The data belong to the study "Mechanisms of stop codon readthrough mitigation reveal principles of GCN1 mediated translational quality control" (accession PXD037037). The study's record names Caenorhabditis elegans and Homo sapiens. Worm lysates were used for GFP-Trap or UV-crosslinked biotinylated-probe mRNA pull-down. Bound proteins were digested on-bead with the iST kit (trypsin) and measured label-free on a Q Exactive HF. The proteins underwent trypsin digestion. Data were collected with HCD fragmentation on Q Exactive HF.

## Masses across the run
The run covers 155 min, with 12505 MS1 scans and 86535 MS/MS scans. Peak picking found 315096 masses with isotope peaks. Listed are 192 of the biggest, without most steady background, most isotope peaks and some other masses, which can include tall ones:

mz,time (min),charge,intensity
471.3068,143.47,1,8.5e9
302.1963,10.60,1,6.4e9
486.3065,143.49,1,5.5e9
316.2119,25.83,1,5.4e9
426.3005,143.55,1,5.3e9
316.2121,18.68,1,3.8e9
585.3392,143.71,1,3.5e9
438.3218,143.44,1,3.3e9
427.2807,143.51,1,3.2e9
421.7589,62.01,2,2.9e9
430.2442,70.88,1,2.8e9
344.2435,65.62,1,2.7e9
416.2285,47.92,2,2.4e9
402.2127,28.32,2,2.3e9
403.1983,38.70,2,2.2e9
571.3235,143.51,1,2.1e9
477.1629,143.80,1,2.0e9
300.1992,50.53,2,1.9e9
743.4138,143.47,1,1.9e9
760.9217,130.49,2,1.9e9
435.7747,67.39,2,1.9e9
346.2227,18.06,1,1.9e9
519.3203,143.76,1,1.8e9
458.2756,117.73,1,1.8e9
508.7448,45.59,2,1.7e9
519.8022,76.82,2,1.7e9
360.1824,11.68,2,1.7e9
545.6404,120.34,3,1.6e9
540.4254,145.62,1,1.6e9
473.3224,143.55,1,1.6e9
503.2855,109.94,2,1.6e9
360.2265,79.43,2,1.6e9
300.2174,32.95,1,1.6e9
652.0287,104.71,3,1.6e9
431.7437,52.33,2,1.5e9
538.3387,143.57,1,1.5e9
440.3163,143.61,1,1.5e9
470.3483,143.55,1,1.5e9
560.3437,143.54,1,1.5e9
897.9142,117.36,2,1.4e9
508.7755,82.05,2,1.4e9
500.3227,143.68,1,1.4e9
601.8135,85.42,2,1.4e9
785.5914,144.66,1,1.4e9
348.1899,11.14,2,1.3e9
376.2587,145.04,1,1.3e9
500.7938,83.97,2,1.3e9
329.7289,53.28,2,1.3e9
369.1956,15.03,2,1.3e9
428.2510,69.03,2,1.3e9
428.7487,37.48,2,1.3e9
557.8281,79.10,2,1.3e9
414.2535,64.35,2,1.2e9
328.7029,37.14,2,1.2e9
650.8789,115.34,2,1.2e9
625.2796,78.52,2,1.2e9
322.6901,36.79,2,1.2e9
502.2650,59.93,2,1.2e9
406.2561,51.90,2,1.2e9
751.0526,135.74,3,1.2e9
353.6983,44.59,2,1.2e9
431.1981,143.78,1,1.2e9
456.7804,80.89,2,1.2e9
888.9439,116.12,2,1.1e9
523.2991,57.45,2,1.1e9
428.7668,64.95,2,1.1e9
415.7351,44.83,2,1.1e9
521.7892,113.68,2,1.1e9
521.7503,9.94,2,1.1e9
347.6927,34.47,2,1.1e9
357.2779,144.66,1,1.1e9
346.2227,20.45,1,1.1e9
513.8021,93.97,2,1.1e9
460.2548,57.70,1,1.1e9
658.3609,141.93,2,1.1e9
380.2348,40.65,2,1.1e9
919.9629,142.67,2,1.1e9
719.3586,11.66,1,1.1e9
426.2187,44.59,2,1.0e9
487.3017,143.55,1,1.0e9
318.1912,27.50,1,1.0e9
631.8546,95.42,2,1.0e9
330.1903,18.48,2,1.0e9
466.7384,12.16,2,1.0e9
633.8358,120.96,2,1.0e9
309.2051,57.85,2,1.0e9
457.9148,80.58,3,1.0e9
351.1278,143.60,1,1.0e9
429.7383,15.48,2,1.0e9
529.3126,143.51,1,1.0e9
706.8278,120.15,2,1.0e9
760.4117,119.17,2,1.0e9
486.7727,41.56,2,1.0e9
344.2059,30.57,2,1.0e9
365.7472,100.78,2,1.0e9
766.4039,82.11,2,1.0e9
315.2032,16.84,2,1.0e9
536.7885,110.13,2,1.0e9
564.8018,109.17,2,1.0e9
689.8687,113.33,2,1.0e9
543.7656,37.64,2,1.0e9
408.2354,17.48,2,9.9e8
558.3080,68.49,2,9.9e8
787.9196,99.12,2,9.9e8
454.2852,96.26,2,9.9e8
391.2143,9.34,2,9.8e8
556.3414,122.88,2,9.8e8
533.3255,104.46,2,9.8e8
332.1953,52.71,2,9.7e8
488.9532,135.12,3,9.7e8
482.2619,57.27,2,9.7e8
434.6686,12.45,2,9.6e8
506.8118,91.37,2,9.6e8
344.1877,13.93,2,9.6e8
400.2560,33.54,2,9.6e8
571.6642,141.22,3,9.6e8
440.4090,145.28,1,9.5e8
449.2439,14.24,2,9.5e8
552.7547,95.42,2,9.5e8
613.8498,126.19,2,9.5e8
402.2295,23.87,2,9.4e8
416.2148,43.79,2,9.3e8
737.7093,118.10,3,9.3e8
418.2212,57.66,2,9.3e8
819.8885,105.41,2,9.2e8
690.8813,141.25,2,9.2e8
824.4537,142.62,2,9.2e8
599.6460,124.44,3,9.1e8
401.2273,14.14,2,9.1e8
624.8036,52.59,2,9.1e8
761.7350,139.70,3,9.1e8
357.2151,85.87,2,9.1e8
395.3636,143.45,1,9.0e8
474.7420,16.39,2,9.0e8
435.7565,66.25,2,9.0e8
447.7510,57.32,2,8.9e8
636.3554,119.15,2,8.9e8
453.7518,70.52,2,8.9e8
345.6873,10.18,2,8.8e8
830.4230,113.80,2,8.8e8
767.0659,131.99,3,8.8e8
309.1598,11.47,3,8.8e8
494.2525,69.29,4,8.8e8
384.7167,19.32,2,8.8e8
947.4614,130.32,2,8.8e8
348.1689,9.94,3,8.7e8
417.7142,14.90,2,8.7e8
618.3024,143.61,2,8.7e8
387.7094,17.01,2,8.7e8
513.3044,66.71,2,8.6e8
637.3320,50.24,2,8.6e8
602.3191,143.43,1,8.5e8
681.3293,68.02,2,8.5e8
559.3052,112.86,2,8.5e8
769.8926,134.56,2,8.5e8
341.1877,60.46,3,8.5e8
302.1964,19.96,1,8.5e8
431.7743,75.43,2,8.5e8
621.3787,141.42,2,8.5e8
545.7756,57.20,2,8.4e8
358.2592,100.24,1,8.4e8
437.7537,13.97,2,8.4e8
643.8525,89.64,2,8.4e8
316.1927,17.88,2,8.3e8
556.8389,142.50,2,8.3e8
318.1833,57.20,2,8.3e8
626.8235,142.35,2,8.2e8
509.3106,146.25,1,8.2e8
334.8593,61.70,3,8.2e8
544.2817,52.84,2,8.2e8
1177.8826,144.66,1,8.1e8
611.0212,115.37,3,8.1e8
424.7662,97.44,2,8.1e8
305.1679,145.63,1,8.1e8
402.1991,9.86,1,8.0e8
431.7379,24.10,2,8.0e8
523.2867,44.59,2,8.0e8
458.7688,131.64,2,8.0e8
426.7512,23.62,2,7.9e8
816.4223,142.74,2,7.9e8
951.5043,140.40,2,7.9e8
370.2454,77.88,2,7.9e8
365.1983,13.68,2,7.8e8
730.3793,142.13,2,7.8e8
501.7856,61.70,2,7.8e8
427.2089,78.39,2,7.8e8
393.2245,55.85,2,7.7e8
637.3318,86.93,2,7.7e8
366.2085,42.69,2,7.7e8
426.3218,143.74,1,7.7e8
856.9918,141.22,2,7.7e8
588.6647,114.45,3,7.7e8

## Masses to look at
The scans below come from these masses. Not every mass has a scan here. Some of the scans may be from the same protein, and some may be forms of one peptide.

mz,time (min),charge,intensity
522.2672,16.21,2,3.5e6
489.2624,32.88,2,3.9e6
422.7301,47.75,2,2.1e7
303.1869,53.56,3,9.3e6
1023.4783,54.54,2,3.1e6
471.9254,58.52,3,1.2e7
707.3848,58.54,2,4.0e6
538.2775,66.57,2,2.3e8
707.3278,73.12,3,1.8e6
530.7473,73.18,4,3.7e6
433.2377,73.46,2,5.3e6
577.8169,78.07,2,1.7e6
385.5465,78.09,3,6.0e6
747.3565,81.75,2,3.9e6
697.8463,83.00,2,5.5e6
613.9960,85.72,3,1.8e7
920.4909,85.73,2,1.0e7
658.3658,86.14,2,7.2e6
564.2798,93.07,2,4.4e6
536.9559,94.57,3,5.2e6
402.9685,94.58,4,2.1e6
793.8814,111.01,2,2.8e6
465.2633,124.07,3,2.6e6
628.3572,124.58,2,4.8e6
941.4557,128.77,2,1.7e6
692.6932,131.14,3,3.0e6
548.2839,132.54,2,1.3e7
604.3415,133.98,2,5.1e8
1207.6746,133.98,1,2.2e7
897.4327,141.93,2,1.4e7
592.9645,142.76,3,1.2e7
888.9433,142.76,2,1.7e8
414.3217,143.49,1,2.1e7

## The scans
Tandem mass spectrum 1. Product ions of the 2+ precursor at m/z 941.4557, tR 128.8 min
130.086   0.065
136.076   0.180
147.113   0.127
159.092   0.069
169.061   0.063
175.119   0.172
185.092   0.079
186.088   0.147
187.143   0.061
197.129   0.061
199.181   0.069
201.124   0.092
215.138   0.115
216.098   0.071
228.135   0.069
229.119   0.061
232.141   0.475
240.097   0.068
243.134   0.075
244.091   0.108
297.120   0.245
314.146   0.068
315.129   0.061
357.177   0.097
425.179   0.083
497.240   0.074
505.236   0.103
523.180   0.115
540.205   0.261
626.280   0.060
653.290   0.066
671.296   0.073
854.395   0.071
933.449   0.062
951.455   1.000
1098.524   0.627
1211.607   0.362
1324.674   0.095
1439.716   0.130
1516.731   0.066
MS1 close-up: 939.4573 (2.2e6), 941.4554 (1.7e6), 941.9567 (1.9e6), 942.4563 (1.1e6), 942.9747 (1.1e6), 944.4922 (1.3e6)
Match: EGQQDLLFPSYVSADGR - near certain, 99%
Fragment assignments: 136.076 -> Imm-Y; 169.061 -> b2-H2O; 175.119 -> y1; 185.092 -> int. PS; 186.088 -> int. GQ; 201.124 -> int. DL-CO; 216.098 -> int. QD-CO; 229.119 -> int. DL; 232.141 -> y2; 244.091 -> int. QD; 297.120 -> b3-H2O; 314.146 -> int. GQQ; 315.129 -> b3; 357.177 -> int. QDL; 425.179 -> b4-H2O; 505.236 -> y5; 540.205 -> b5-H2O; 653.290 -> b6-H2O; 671.296 -> b6; 854.395 -> y8; 933.449 -> y9-H2O; 951.455 -> y9; 1098.524 -> y10; 1211.607 -> y11; 1324.674 -> y12; 1439.716 -> y13

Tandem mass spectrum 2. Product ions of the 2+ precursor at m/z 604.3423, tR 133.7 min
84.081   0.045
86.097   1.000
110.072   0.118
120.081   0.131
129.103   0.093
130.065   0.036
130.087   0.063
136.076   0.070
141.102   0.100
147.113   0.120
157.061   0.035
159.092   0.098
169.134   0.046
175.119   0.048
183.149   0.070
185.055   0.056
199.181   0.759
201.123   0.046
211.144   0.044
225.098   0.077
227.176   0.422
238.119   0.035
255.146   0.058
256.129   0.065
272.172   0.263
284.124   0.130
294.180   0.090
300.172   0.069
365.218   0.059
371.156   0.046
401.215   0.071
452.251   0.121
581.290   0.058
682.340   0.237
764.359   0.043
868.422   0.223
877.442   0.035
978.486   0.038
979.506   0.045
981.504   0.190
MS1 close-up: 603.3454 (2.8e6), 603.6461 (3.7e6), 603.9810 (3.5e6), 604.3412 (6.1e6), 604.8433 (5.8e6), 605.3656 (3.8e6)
Match: LIIWTESAFK - near certain, 99%
Fragment assignments: 84.081 -> Imm-K-NH3; 86.097 -> Imm-L/I; 120.081 -> Imm-F; 129.103 -> y1-H2O; 130.087 -> y1-NH3; 147.113 -> y1; 159.092 -> Imm-W; 199.181 -> a2; 227.176 -> b2; 294.180 -> y2; 300.172 -> int. IW; 365.218 -> y3; 452.251 -> y4; 581.290 -> y5; 682.340 -> y6; 868.422 -> y7; 981.504 -> y8

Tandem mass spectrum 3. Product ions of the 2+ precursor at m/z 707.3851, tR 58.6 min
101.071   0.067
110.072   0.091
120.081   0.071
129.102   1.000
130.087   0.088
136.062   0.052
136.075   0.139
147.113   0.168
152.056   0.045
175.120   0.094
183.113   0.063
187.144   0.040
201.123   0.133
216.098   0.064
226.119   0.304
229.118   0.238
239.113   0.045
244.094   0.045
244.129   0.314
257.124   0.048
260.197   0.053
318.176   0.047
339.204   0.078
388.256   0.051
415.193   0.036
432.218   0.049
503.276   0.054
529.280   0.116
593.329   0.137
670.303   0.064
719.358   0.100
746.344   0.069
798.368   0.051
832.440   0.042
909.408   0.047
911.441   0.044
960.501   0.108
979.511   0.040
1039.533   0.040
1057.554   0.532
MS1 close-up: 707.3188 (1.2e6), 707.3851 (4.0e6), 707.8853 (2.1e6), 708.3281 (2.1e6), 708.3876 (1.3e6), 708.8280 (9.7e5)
Match: IDKPGALSEDQLK - near certain, 99%
Fragment assignments: 101.071 -> Imm-Q; 129.102 -> y1-H2O; 130.087 -> y1-NH3; 147.113 -> y1; 201.123 -> a2; 226.119 -> int. PGA; 229.118 -> b2; 260.197 -> y2; 339.204 -> b3-H2O; 388.256 -> y3; 529.280 -> y10++; 593.329 -> y11++; 719.358 -> y6; 832.440 -> y7; 960.501 -> y9; 1039.533 -> y10-H2O; 1057.554 -> y10

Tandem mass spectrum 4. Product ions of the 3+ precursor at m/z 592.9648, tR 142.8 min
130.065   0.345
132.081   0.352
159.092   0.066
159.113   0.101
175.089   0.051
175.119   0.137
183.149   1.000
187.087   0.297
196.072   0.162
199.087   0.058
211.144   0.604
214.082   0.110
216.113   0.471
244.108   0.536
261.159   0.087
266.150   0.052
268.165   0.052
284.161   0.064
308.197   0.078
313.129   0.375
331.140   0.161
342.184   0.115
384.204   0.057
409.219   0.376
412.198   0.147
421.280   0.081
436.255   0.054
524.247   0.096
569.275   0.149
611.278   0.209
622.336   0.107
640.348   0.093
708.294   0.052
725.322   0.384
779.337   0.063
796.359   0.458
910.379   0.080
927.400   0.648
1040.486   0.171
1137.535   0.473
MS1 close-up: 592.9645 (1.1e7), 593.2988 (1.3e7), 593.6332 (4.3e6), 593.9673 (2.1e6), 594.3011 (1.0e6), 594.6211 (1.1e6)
Match: GWSVPLPIMANSDFSR - near certain, 99%
Fragment assignments: 159.092 -> Imm-W; 175.119 -> y1; 183.149 -> int. PL-CO; 211.144 -> int. PL; 216.113 -> a2; 244.108 -> b2; 266.150 -> int. SVP-H2O; 284.161 -> int. SVP; 308.197 -> int. PLP; 313.129 -> b3-H2O; 331.140 -> b3; 342.184 -> int. PIM; 409.219 -> y3; 412.198 -> b4-H2O; 421.280 -> int. PLPI; 524.247 -> y4; 569.275 -> y10++; 611.278 -> y5; 622.336 -> b6-H2O; 640.348 -> b6; 708.294 -> y6-NH3; 725.322 -> y6; 779.337 -> y7-NH3; 796.359 -> y7; 910.379 -> y8-NH3; 927.400 -> y8; 1040.486 -> y9; 1137.535 -> y10

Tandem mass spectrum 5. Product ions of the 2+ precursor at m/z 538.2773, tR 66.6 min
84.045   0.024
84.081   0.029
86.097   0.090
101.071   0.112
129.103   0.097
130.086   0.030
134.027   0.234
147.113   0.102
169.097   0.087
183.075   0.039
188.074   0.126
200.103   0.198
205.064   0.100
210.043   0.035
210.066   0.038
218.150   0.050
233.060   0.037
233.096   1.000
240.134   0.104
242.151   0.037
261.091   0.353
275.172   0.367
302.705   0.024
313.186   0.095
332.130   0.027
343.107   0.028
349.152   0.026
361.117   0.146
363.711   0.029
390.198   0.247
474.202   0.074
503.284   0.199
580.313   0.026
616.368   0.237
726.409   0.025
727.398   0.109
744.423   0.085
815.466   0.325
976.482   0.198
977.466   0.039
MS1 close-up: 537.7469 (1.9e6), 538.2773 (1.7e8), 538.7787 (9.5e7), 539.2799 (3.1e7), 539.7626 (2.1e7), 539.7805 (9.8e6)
Match: (ac)-M(ox)AAIQDGLAK - toss-up, 45%; (ac)-M(ox)AAQIDGLAK - long shot, 25%; other - long shot, 30%
Fragment assignments (top candidate): 84.045 -> Imm-Q-NH3; 84.081 -> Imm-K-NH3; 86.097 -> Imm-L/I; 101.071 -> Imm-Q; 129.103 -> y1-H2O; 130.086 -> y1-NH3; 147.113 -> y1; 218.150 -> y2; 233.096 -> a2; 242.151 -> int. IQ; 261.091 -> b2; 313.186 -> int. AIQ; 332.130 -> b3; 363.711 -> y7-H2O++; 503.284 -> y5; 726.409 -> y7-H2O; 727.398 -> y7-NH3; 744.423 -> y7; 815.466 -> y8

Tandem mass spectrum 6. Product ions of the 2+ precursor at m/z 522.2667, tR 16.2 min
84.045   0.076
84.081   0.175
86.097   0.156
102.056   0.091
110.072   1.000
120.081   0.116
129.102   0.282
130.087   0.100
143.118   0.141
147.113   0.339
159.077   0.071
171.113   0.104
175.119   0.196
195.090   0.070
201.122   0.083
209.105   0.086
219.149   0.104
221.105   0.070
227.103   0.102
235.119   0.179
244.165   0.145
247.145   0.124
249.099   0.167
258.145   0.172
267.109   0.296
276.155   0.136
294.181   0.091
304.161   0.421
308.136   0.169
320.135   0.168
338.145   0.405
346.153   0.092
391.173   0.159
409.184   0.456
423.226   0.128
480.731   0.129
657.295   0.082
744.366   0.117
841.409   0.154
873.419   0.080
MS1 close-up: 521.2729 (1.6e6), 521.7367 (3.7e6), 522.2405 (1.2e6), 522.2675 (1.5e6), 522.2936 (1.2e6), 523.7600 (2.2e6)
Match: VAENNLNNR - very likely, 90%
Fragment assignments: 84.045 -> Imm-E-H2O; 86.097 -> Imm-L/I; 102.056 -> Imm-E; 143.118 -> a2; 171.113 -> b2; 175.119 -> y1; 744.366 -> y6; 873.419 -> y7

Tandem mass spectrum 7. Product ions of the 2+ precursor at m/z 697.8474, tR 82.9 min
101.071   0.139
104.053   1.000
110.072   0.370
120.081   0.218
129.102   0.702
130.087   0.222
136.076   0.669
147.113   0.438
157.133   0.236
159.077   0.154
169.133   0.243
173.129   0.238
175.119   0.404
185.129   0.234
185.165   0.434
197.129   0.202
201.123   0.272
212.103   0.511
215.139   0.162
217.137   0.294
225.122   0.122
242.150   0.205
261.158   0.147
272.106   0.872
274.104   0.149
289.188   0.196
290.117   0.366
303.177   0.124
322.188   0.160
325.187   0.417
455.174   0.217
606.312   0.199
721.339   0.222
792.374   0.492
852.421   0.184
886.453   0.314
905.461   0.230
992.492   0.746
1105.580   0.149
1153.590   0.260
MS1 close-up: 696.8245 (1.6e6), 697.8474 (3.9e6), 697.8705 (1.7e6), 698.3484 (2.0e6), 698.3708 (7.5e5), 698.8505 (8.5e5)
Match: ASMISIADTSEAAK - near certain, 99%
Fragment assignments: 104.053 -> Imm-M; 129.102 -> y1-H2O; 130.087 -> y1-NH3; 147.113 -> y1; 157.133 -> int. IA-CO; 159.077 -> b2; 185.129 -> int. IA; 201.123 -> y2-NH3; 272.106 -> b3-H2O; 289.188 -> y3; 290.117 -> b3; 606.312 -> y6; 721.339 -> y7; 792.374 -> y8; 905.461 -> y9; 992.492 -> y10; 1105.580 -> y11

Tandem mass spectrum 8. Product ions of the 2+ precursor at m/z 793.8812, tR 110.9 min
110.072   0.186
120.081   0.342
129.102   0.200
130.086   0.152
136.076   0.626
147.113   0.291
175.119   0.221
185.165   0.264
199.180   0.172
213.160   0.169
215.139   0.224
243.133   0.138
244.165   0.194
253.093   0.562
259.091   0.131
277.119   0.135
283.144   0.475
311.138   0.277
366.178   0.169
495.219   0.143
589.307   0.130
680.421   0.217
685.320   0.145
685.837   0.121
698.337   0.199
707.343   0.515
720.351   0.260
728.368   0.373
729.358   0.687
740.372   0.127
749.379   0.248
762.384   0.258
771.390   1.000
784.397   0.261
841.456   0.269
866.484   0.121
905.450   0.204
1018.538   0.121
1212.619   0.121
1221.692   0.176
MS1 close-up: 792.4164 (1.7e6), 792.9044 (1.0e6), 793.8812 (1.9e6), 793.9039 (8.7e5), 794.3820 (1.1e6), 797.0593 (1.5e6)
Match: YFEELIAEQM(ox)AAR - very likely, 90%
Fragment assignments: 120.081 -> Imm-F; 136.076 -> Imm-Y; 175.119 -> y1; 283.144 -> a2; 311.138 -> b2; 728.368 -> y7-CH4SO; 841.456 -> y8-CH4SO; 905.450 -> y8; 1018.538 -> y9; 1212.619 -> y11-CH4SO

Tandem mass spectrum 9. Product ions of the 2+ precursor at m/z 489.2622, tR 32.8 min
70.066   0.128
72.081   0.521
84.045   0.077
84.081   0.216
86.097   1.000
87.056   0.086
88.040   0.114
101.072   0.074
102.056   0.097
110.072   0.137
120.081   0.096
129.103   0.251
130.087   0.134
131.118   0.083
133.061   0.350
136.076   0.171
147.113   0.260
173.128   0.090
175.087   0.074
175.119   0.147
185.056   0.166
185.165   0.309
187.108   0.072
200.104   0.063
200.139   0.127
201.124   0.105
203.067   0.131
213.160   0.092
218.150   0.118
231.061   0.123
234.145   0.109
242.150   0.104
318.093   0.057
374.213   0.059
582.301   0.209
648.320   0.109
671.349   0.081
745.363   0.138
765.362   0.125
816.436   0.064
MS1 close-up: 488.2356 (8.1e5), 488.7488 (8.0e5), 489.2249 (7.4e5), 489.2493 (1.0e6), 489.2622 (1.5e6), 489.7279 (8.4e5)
Match: IVSSIEDSK - very likely, 90%
Fragment assignments: 72.081 -> Imm-V; 84.045 -> Imm-E-H2O; 84.081 -> Imm-K-NH3; 86.097 -> Imm-L/I; 88.040 -> Imm-D; 102.056 -> Imm-E; 129.103 -> y1-H2O; 130.087 -> y1-NH3; 147.113 -> y1; 185.165 -> a2; 213.160 -> b2; 234.145 -> y2; 765.362 -> y7

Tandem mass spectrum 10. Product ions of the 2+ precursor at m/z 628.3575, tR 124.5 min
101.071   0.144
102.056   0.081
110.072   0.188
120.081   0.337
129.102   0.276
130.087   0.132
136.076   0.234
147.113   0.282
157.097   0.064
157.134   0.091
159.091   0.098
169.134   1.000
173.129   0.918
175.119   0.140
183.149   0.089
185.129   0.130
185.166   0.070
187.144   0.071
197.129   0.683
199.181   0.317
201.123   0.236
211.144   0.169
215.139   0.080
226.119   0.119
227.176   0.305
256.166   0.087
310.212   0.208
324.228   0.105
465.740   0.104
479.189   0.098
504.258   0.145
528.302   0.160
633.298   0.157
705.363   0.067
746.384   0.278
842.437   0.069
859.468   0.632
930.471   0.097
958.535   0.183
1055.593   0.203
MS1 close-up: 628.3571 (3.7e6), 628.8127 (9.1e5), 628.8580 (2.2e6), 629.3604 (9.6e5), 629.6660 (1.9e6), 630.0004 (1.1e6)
Match: TVPVLLENGWK - near certain, 99%
Fragment assignments: 102.056 -> Imm-E; 129.102 -> y1-H2O; 130.087 -> y1-NH3; 147.113 -> y1; 159.091 -> Imm-W; 173.129 -> a2; 201.123 -> b2; 310.212 -> int. PVL; 504.258 -> y4; 528.302 -> y9++; 633.298 -> y5; 746.384 -> y6; 842.437 -> y7-NH3; 859.468 -> y7; 958.535 -> y8; 1055.593 -> y9

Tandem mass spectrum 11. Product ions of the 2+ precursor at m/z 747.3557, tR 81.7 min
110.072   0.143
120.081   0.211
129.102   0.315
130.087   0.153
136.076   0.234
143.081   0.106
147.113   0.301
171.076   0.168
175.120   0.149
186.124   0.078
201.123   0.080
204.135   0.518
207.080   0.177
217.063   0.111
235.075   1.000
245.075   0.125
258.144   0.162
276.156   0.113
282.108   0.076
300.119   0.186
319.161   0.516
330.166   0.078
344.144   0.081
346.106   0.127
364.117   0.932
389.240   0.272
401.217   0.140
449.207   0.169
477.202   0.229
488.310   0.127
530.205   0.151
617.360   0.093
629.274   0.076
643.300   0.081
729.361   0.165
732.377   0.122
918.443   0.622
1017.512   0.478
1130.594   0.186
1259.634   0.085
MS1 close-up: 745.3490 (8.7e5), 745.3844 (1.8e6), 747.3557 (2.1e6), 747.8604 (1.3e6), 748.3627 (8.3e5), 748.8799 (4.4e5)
Match: M(ox)SEIVGEDEVLEK - near certain, 99%
Fragment assignments: 129.102 -> y1-H2O; 130.087 -> y1-NH3; 147.113 -> y1; 171.076 -> b2-CH4SO; 207.080 -> a2; 217.063 -> b2-H2O; 235.075 -> b2; 245.075 -> int. ED; 258.144 -> y2-H2O; 276.156 -> y2; 300.119 -> b3-CH4SO; 330.166 -> int. SEI; 344.144 -> int. DEV; 346.106 -> b3-H2O; 364.117 -> b3; 389.240 -> y3; 449.207 -> a4; 477.202 -> b4; 488.310 -> y4; 732.377 -> y6; 918.443 -> y8; 1017.512 -> y9; 1130.594 -> y10; 1259.634 -> y11

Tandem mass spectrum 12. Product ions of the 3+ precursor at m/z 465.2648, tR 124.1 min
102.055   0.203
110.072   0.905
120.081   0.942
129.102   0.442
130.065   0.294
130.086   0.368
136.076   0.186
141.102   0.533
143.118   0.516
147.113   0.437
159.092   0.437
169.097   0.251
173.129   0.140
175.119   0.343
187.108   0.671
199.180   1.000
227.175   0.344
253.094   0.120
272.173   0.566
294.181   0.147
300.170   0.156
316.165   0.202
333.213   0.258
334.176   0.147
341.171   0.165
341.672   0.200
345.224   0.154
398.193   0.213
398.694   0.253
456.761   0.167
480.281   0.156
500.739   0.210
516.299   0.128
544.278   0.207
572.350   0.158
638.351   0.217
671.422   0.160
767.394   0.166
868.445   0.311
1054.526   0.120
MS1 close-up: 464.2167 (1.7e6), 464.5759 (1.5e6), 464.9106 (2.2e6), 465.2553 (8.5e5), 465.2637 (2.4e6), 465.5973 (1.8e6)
Compared with scan 2, the neutral mass is about 186.10 Da heavier. The peaks in common include that scan's b2 and y1. Moved by the same mass: scan 2's y2 to 480.281 (y3 here), y4 to 638.351 (y5 here), y5 to 767.394 (y6 here), y6 to 868.445 (y7 here), y7 to 1054.526 (y8 here).
Match: LIIWTESAFK(cm)K - likely, 75%; other - long shot, 25%
Fragment assignments: 102.055 -> Imm-E; 120.081 -> Imm-F; 129.102 -> y1-H2O; 130.086 -> y1-NH3; 147.113 -> y1; 159.092 -> Imm-W; 199.180 -> a2; 227.175 -> b2; 333.213 -> y2; 480.281 -> y3; 638.351 -> y5; 767.394 -> y6; 868.445 -> y7; 1054.526 -> y8

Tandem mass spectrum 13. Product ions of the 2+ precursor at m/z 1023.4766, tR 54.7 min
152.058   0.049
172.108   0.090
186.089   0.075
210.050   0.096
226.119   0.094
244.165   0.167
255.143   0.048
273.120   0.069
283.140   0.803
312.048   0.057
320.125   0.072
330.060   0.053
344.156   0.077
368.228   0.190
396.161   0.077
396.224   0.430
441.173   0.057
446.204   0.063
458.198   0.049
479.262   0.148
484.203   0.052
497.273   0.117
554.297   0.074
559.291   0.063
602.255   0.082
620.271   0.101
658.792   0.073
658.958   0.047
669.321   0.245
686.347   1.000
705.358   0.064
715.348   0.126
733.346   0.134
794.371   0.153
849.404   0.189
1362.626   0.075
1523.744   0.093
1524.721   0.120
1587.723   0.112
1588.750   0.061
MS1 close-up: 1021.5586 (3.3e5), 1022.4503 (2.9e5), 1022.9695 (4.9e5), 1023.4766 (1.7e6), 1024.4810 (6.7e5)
Match: GTNANPQEELM(ox)ETNQQPK picked at isotope +1 - likely, 65%; other - long shot, 35%
Fragment assignments: 244.165 -> y2; 273.120 -> b3; 344.156 -> b4; 441.173 -> b5-NH3; 458.198 -> b5; 794.371 -> y13++; 1362.626 -> y11; 1587.723 -> y13

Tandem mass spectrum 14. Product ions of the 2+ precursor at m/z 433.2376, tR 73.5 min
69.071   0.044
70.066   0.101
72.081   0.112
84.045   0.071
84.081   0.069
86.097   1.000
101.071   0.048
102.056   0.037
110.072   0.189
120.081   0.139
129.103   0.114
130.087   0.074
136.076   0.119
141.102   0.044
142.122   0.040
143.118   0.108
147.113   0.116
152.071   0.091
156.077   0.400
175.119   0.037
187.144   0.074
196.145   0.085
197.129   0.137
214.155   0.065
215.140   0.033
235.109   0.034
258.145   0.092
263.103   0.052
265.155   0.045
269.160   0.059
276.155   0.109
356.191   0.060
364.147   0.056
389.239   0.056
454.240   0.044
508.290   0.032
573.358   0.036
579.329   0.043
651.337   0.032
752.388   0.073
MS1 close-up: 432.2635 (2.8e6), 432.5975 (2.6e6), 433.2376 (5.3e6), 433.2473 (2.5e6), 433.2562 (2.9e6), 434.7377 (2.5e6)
Match: ITDFLEK - very likely, 95%
Fragment assignments: 84.045 -> Imm-E-H2O; 84.081 -> Imm-K-NH3; 86.097 -> Imm-L/I; 102.056 -> Imm-E; 120.081 -> Imm-F; 129.103 -> y1-H2O; 130.087 -> y1-NH3; 147.113 -> y1; 187.144 -> a2; 197.129 -> b2-H2O; 215.140 -> b2; 235.109 -> int. DF-CO; 258.145 -> y2-H2O; 263.103 -> int. DF; 276.155 -> y2; 389.239 -> y3; 651.337 -> y5; 752.388 -> y6

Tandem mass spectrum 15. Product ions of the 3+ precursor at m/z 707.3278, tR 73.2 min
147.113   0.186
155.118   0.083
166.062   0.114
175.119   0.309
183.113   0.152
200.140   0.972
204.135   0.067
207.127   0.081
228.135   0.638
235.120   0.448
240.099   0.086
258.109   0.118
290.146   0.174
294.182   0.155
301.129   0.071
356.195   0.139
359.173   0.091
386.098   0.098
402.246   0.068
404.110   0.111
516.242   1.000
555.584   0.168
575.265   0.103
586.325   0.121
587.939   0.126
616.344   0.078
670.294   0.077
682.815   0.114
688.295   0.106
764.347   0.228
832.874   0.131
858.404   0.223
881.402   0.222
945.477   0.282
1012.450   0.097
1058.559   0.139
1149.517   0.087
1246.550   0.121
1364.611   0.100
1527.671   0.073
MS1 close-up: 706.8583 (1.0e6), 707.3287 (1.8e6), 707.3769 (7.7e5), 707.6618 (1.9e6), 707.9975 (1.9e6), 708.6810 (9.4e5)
Match: NIMPHYSAGGPHGLGDPEDR - near certain, 99%
Fragment assignments: 175.119 -> y1; 200.140 -> a2; 228.135 -> b2; 235.120 -> int. PH; 290.146 -> y2; 301.129 -> int. HY; 359.173 -> b3; 516.242 -> y4; 575.265 -> y11++; 587.939 -> y17+++; 682.815 -> y14++; 688.295 -> y6; 764.347 -> y15++; 832.874 -> y16++; 858.404 -> y8; 881.402 -> y17++; 1364.611 -> y14; 1527.671 -> y15

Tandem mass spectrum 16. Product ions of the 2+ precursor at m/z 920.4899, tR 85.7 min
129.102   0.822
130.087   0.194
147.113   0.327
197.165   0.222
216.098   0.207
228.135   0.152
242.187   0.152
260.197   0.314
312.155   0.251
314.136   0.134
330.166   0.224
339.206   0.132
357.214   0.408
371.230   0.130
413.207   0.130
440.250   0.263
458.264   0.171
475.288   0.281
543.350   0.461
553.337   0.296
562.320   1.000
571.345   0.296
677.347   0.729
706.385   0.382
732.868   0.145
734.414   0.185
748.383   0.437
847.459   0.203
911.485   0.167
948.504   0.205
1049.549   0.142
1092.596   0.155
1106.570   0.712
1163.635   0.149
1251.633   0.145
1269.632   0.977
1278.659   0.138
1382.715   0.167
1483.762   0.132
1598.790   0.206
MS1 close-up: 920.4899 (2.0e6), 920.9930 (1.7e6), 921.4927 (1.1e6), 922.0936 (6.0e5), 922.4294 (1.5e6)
Match: KLDTIYGTTVAN(deam)SSQLK - near certain, 99%
Fragment assignments: 129.102 -> y1-H2O; 130.087 -> y1-NH3; 147.113 -> y1; 216.098 -> int. SQ; 242.187 -> b2; 260.197 -> y2; 312.155 -> int. LDT-H2O; 330.166 -> int. LDT; 339.206 -> b3-H2O; 357.214 -> b3; 371.230 -> y3-NH3; 440.250 -> b4-H2O; 458.264 -> b4; 475.288 -> y4; 543.350 -> a5; 553.337 -> b5-H2O; 562.320 -> y5; 571.345 -> b5; 677.347 -> y6; 734.414 -> b6; 748.383 -> y7; 847.459 -> y8; 911.485 -> parent-H2O++; 948.504 -> y9; 1049.549 -> y10; 1092.596 -> b10; 1106.570 -> y11; 1163.635 -> b11; 1251.633 -> y12-H2O; 1269.632 -> y12; 1278.659 -> b12; 1382.715 -> y13; 1483.762 -> y14; 1598.790 -> y15

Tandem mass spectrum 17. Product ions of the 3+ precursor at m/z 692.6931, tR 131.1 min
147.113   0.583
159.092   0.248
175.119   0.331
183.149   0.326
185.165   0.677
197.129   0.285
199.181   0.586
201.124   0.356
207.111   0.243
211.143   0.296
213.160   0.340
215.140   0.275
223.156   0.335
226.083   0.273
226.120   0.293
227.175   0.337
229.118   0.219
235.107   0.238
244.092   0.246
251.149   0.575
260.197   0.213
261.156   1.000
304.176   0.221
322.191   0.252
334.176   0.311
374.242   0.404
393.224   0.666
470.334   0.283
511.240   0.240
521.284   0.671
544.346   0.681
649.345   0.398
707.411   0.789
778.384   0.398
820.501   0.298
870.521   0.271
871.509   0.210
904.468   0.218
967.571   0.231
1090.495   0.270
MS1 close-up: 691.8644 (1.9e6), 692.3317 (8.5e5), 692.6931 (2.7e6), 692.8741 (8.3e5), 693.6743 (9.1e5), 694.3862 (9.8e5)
Match: HLAAQQENESFLYGLINK picked at isotope +1 - near certain, 99%
Fragment assignments: 147.113 -> y1; 199.181 -> int. LI-CO; 207.111 -> int. SF-CO; 223.156 -> a2; 226.083 -> int. EN-H2O; 227.175 -> int. LI; 235.107 -> int. SF; 244.092 -> int. EN; 251.149 -> b2; 261.156 -> y2; 304.176 -> b3-H2O; 322.191 -> b3; 334.176 -> int. LYG; 374.242 -> y3; 393.224 -> b4; 511.240 -> b9++; 521.284 -> b5; 544.346 -> y5; 649.345 -> b6; 707.411 -> y6; 778.384 -> b7; 820.501 -> y7; 967.571 -> y8; 1090.495 -> b10-H2O

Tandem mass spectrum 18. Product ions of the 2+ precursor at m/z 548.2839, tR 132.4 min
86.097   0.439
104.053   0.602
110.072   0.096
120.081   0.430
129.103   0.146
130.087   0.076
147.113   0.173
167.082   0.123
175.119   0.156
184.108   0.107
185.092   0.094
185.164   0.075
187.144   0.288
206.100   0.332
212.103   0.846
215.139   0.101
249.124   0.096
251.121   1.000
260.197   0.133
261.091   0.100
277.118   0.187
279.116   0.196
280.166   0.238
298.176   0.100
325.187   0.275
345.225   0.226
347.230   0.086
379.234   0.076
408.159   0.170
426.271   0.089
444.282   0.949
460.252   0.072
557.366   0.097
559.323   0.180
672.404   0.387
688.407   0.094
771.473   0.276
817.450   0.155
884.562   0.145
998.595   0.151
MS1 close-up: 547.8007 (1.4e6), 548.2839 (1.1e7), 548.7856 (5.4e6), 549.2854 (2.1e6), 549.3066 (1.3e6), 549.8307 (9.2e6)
Match: MFEMIPSLK - near certain, 99%
Fragment assignments: 86.097 -> Imm-L/I; 104.053 -> Imm-M; 120.081 -> Imm-F; 129.103 -> y1-H2O; 130.087 -> y1-NH3; 147.113 -> y1; 167.082 -> int. PS-H2O; 185.092 -> int. PS; 249.124 -> int. FE-CO; 251.121 -> a2; 260.197 -> y2; 261.091 -> int. EM; 277.118 -> int. FE; 279.116 -> b2; 280.166 -> int. IPS-H2O; 298.176 -> int. IPS; 347.230 -> y3; 408.159 -> b3; 426.271 -> y4-H2O; 444.282 -> y4; 557.366 -> y5; 688.407 -> y6; 817.450 -> y7

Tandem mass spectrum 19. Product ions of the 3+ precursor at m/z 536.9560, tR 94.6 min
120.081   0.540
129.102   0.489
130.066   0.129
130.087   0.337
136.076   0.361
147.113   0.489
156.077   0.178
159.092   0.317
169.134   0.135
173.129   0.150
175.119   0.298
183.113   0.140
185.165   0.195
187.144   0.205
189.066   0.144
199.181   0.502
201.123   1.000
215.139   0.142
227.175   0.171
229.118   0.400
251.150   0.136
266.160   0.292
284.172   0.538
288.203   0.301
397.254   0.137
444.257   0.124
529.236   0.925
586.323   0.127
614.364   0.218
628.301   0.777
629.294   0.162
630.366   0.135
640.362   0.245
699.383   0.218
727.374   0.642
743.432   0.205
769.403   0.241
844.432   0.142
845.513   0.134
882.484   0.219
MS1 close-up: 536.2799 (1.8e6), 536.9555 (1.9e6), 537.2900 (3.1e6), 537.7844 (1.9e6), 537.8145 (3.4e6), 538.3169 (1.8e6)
Match: RQEDVVIEGWLHK - near certain, 99%
Fragment assignments: 129.102 -> y1-H2O; 130.087 -> y1-NH3; 147.113 -> y1; 159.092 -> Imm-W; 266.160 -> y2-H2O; 284.172 -> y2; 397.254 -> y3; 529.236 -> b4; 628.301 -> b5; 640.362 -> y5; 699.383 -> a6; 727.374 -> b6; 769.403 -> y6; 882.484 -> y7

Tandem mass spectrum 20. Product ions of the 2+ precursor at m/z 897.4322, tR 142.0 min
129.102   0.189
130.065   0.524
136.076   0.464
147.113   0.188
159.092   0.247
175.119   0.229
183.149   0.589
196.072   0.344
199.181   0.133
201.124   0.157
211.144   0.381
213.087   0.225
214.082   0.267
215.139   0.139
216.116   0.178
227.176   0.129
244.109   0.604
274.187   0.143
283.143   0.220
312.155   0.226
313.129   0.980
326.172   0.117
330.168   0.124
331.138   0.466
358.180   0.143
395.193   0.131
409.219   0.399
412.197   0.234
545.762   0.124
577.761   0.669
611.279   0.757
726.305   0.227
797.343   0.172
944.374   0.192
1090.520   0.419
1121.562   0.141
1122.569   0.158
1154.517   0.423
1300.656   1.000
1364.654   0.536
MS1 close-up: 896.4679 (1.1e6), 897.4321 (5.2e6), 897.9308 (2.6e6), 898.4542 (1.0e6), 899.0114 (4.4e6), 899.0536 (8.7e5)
Relative to scan 4, the neutral mass is about 16.98 Da heavier. Recurring here: that scan's b2, b3, y1, y3 and y5. Moved by the same mass, divided by the ion's charge: scan 4's y8 to 944.374, y10 to 1154.517, y10++ to 577.761.
Match: GWSVPLPIM(ox)AN(deam)SDFSR - near certain, 99%
Fragment assignments: 159.092 -> Imm-W; 175.119 -> y1; 183.149 -> int. PL-CO; 211.144 -> int. PL; 216.116 -> a2; 244.109 -> b2; 313.129 -> b3-H2O; 331.138 -> b3; 358.180 -> int. PIM(ox); 409.219 -> y3; 412.197 -> b4-H2O; 545.762 -> y10-CH4SO++; 577.761 -> y10++; 611.279 -> y5; 726.305 -> y6; 797.343 -> y7; 944.374 -> y8; 1090.520 -> y10-CH4SO; 1154.517 -> y10; 1300.656 -> y12-CH4SO; 1364.654 -> y12

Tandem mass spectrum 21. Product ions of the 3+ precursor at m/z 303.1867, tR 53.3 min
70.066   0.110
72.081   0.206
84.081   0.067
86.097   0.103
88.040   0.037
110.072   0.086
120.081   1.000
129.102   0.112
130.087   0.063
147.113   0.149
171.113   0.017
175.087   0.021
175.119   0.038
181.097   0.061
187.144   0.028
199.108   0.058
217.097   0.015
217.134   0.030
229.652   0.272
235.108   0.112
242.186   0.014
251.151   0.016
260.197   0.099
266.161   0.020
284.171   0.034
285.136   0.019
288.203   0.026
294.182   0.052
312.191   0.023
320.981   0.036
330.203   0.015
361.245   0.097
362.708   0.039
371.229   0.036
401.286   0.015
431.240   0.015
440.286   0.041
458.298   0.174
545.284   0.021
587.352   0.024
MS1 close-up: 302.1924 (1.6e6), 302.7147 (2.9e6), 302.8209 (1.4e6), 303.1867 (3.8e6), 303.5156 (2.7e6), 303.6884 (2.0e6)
Match: STRRFLK - toss-up, 45%; KIMQFIK - long shot, 10%; other - toss-up, 45%
Fragment assignments (top candidate): 84.081 -> Imm-K-NH3; 86.097 -> Imm-L/I; 120.081 -> Imm-F; 129.102 -> y1-H2O; 130.087 -> y1-NH3; 147.113 -> y1; 242.186 -> y2-H2O; 251.151 -> b4++; 260.197 -> y2

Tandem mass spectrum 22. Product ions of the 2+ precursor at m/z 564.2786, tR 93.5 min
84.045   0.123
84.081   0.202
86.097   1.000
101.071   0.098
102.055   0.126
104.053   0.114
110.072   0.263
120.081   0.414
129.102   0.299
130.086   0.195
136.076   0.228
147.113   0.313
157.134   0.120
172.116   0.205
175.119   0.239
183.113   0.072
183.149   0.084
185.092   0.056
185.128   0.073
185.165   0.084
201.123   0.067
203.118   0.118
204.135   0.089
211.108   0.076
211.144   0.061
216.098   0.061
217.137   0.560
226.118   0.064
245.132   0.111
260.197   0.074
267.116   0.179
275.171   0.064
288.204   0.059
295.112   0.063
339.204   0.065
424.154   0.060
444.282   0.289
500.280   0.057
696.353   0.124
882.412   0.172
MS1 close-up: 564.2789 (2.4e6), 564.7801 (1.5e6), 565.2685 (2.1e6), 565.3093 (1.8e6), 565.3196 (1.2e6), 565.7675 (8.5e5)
Compared with scan 18, the neutral mass is about 31.99 Da heavier. Shared peaks include that scan's y1, y2 and y4.
Match: M(ox)FEM(ox)IPSLK - near certain, 99%
Fragment assignments: 84.045 -> Imm-E-H2O; 84.081 -> Imm-K-NH3; 86.097 -> Imm-L/I; 102.055 -> Imm-E; 104.053 -> Imm-M; 120.081 -> Imm-F; 129.102 -> y1-H2O; 130.086 -> y1-NH3; 147.113 -> y1; 183.113 -> int. SL-H2O; 183.149 -> int. IP-CO; 185.092 -> int. PS; 201.123 -> int. SL; 211.144 -> int. IP; 260.197 -> y2; 267.116 -> a2; 295.112 -> b2; 424.154 -> b3; 444.282 -> y4

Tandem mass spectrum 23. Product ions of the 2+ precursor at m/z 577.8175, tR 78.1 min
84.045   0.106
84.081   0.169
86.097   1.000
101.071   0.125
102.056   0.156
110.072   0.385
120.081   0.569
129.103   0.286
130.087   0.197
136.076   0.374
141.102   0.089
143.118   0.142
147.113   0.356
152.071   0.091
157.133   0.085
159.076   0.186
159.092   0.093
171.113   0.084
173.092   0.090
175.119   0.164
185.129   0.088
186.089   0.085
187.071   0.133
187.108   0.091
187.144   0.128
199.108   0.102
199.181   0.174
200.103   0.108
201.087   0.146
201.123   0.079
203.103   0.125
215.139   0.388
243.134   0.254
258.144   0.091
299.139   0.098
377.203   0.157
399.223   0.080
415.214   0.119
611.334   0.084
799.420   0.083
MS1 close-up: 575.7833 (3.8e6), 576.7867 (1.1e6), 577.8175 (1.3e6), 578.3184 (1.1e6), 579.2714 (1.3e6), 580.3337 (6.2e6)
Match: LELTSPVHMK - near certain, 98%
Fragment assignments: 84.045 -> Imm-E-H2O; 84.081 -> Imm-K-NH3; 86.097 -> Imm-L/I; 102.056 -> Imm-E; 110.072 -> Imm-H; 129.103 -> y1-H2O; 130.087 -> y1-NH3; 147.113 -> y1; 215.139 -> a2; 243.134 -> b2; 399.223 -> int. LTSP; 415.214 -> y3; 611.334 -> y5; 799.420 -> y7

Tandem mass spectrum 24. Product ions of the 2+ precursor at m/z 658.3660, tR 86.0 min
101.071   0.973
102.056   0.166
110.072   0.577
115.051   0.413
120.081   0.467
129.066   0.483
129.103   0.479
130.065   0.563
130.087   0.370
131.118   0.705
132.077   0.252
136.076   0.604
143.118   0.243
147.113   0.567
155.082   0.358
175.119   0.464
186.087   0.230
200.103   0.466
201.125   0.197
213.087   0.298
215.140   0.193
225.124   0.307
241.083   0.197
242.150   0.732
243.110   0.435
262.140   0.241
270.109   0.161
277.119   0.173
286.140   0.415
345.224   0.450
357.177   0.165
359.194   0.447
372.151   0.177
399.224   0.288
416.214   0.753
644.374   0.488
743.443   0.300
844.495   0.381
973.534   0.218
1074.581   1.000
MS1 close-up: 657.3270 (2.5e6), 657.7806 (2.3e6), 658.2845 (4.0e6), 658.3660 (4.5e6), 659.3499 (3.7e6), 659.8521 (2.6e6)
Match: LQTETVAIDAVR - near certain, 99%
Fragment assignments: 101.071 -> Imm-Q; 102.056 -> Imm-E; 175.119 -> y1; 225.124 -> b2-NH3; 242.150 -> b2; 286.140 -> int. DAV; 345.224 -> y3; 399.224 -> int. VAID; 644.374 -> y6; 743.443 -> y7; 844.495 -> y8; 973.534 -> y9; 1074.581 -> y10

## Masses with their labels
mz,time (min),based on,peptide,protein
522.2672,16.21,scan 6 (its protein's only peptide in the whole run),VAENNLNNR,rib-2 (rests on one peptide)
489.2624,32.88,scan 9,IVSSIEDSK,C06E1.9
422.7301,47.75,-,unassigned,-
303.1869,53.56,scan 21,STRRFLK (only a guess),-
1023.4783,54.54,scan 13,GTNANPQEELM(ox)ETNQQPK picked at isotope +1 (uncertain),"akt-1, if the peptide is right"
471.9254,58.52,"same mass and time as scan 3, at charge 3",IDKPGALSEDQLK,sar-1
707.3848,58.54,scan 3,IDKPGALSEDQLK,sar-1
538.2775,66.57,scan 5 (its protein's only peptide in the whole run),(ac)-M(ox)AAIQDGLAK (only a guess),"SCG3, if the peptide is right (rests on one peptide)"
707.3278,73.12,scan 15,NIMPHYSAGGPHGLGDPEDR,COX assembly mitochondrial protein (Q19093)
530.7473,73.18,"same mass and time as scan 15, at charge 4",NIMPHYSAGGPHGLGDPEDR,COX assembly mitochondrial protein (Q19093)
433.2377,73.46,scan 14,ITDFLEK,C06E1.9 (or a close relative)
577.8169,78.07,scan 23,LELTSPVHMK,enu-3.2
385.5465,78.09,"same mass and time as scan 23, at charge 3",LELTSPVHMK,enu-3.2
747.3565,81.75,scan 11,M(ox)SEIVGEDEVLEK,parg-2
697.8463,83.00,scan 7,ASMISIADTSEAAK,akt-1
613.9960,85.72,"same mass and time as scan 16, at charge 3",KLDTIYGTTVAN(deam)SSQLK,rpl-4
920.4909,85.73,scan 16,KLDTIYGTTVAN(deam)SSQLK,rpl-4
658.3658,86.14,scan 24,LQTETVAIDAVR,parg-2
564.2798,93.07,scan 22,M(ox)FEM(ox)IPSLK,T19H12.2 (or a close relative)
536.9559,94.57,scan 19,RQEDVVIEGWLHK,akt-1
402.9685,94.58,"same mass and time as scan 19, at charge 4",RQEDVVIEGWLHK,akt-1
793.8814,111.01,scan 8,YFEELIAEQM(ox)AAR,enu-3.2
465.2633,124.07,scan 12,LIIWTESAFK(cm)K (uncertain),"rpl-4, if the peptide is right"
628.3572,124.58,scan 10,TVPVLLENGWK,C06E1.9
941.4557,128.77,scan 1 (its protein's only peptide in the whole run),EGQQDLLFPSYVSADGR,sax-3 (rests on one peptide)
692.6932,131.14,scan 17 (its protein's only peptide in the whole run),HLAAQQENESFLYGLINK picked at isotope +1,sax-3 (rests on one peptide)
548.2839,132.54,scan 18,MFEMIPSLK,T19H12.2 (or a close relative)
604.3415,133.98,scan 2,LIIWTESAFK,rpl-4
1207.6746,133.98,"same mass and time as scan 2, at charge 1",LIIWTESAFK,rpl-4
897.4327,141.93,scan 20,GWSVPLPIM(ox)AN(deam)SDFSR,rpl-4
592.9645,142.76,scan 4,GWSVPLPIMANSDFSR,rpl-4
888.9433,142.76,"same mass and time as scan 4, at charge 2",GWSVPLPIMANSDFSR,rpl-4
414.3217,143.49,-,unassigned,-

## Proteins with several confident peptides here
- Scans 1 and 17: 2 peptides of Protein sax-3 (sax-3, G5EBF1). These scans cover residues 353-369 and 854-871 of its 1273 residues.
- Scans 2, 4, 16 and 20: 3 peptides of Large ribosomal subunit protein uL4 (rpl-4, O02056). These scans cover residues 248-274 and 276-291 of its 345 residues. Scan 12 may belong here too.
- Scans 7 and 19: 2 peptides of Serine/threonine-protein kinase akt-1 (akt-1, Q17941). These scans cover residues 12-24 and 171-184 of its 541 residues. Scan 13 may belong here too.
- Scans 8 and 23: 2 peptides of ENhancer of Uncoordination (enu-3.2, Q18507). These scans cover residues 141-153 and 325-334 of its 462 residues.
- Scans 9, 10 and 14: 3 peptides of Uncharacterized protein C06E1.9 (C06E1.9, P34304). These scans cover residues 83-93, 189-195 and 299-307 of its 643 residues. 1 of the peptides could also come from a close relative.
- Scans 11 and 24: 2 peptides of Poly(ADP-ribose) glycohydrolase 2 (parg-2, Q9N5L4). These scans cover residues 109-121 and 339-350 of its 485 residues.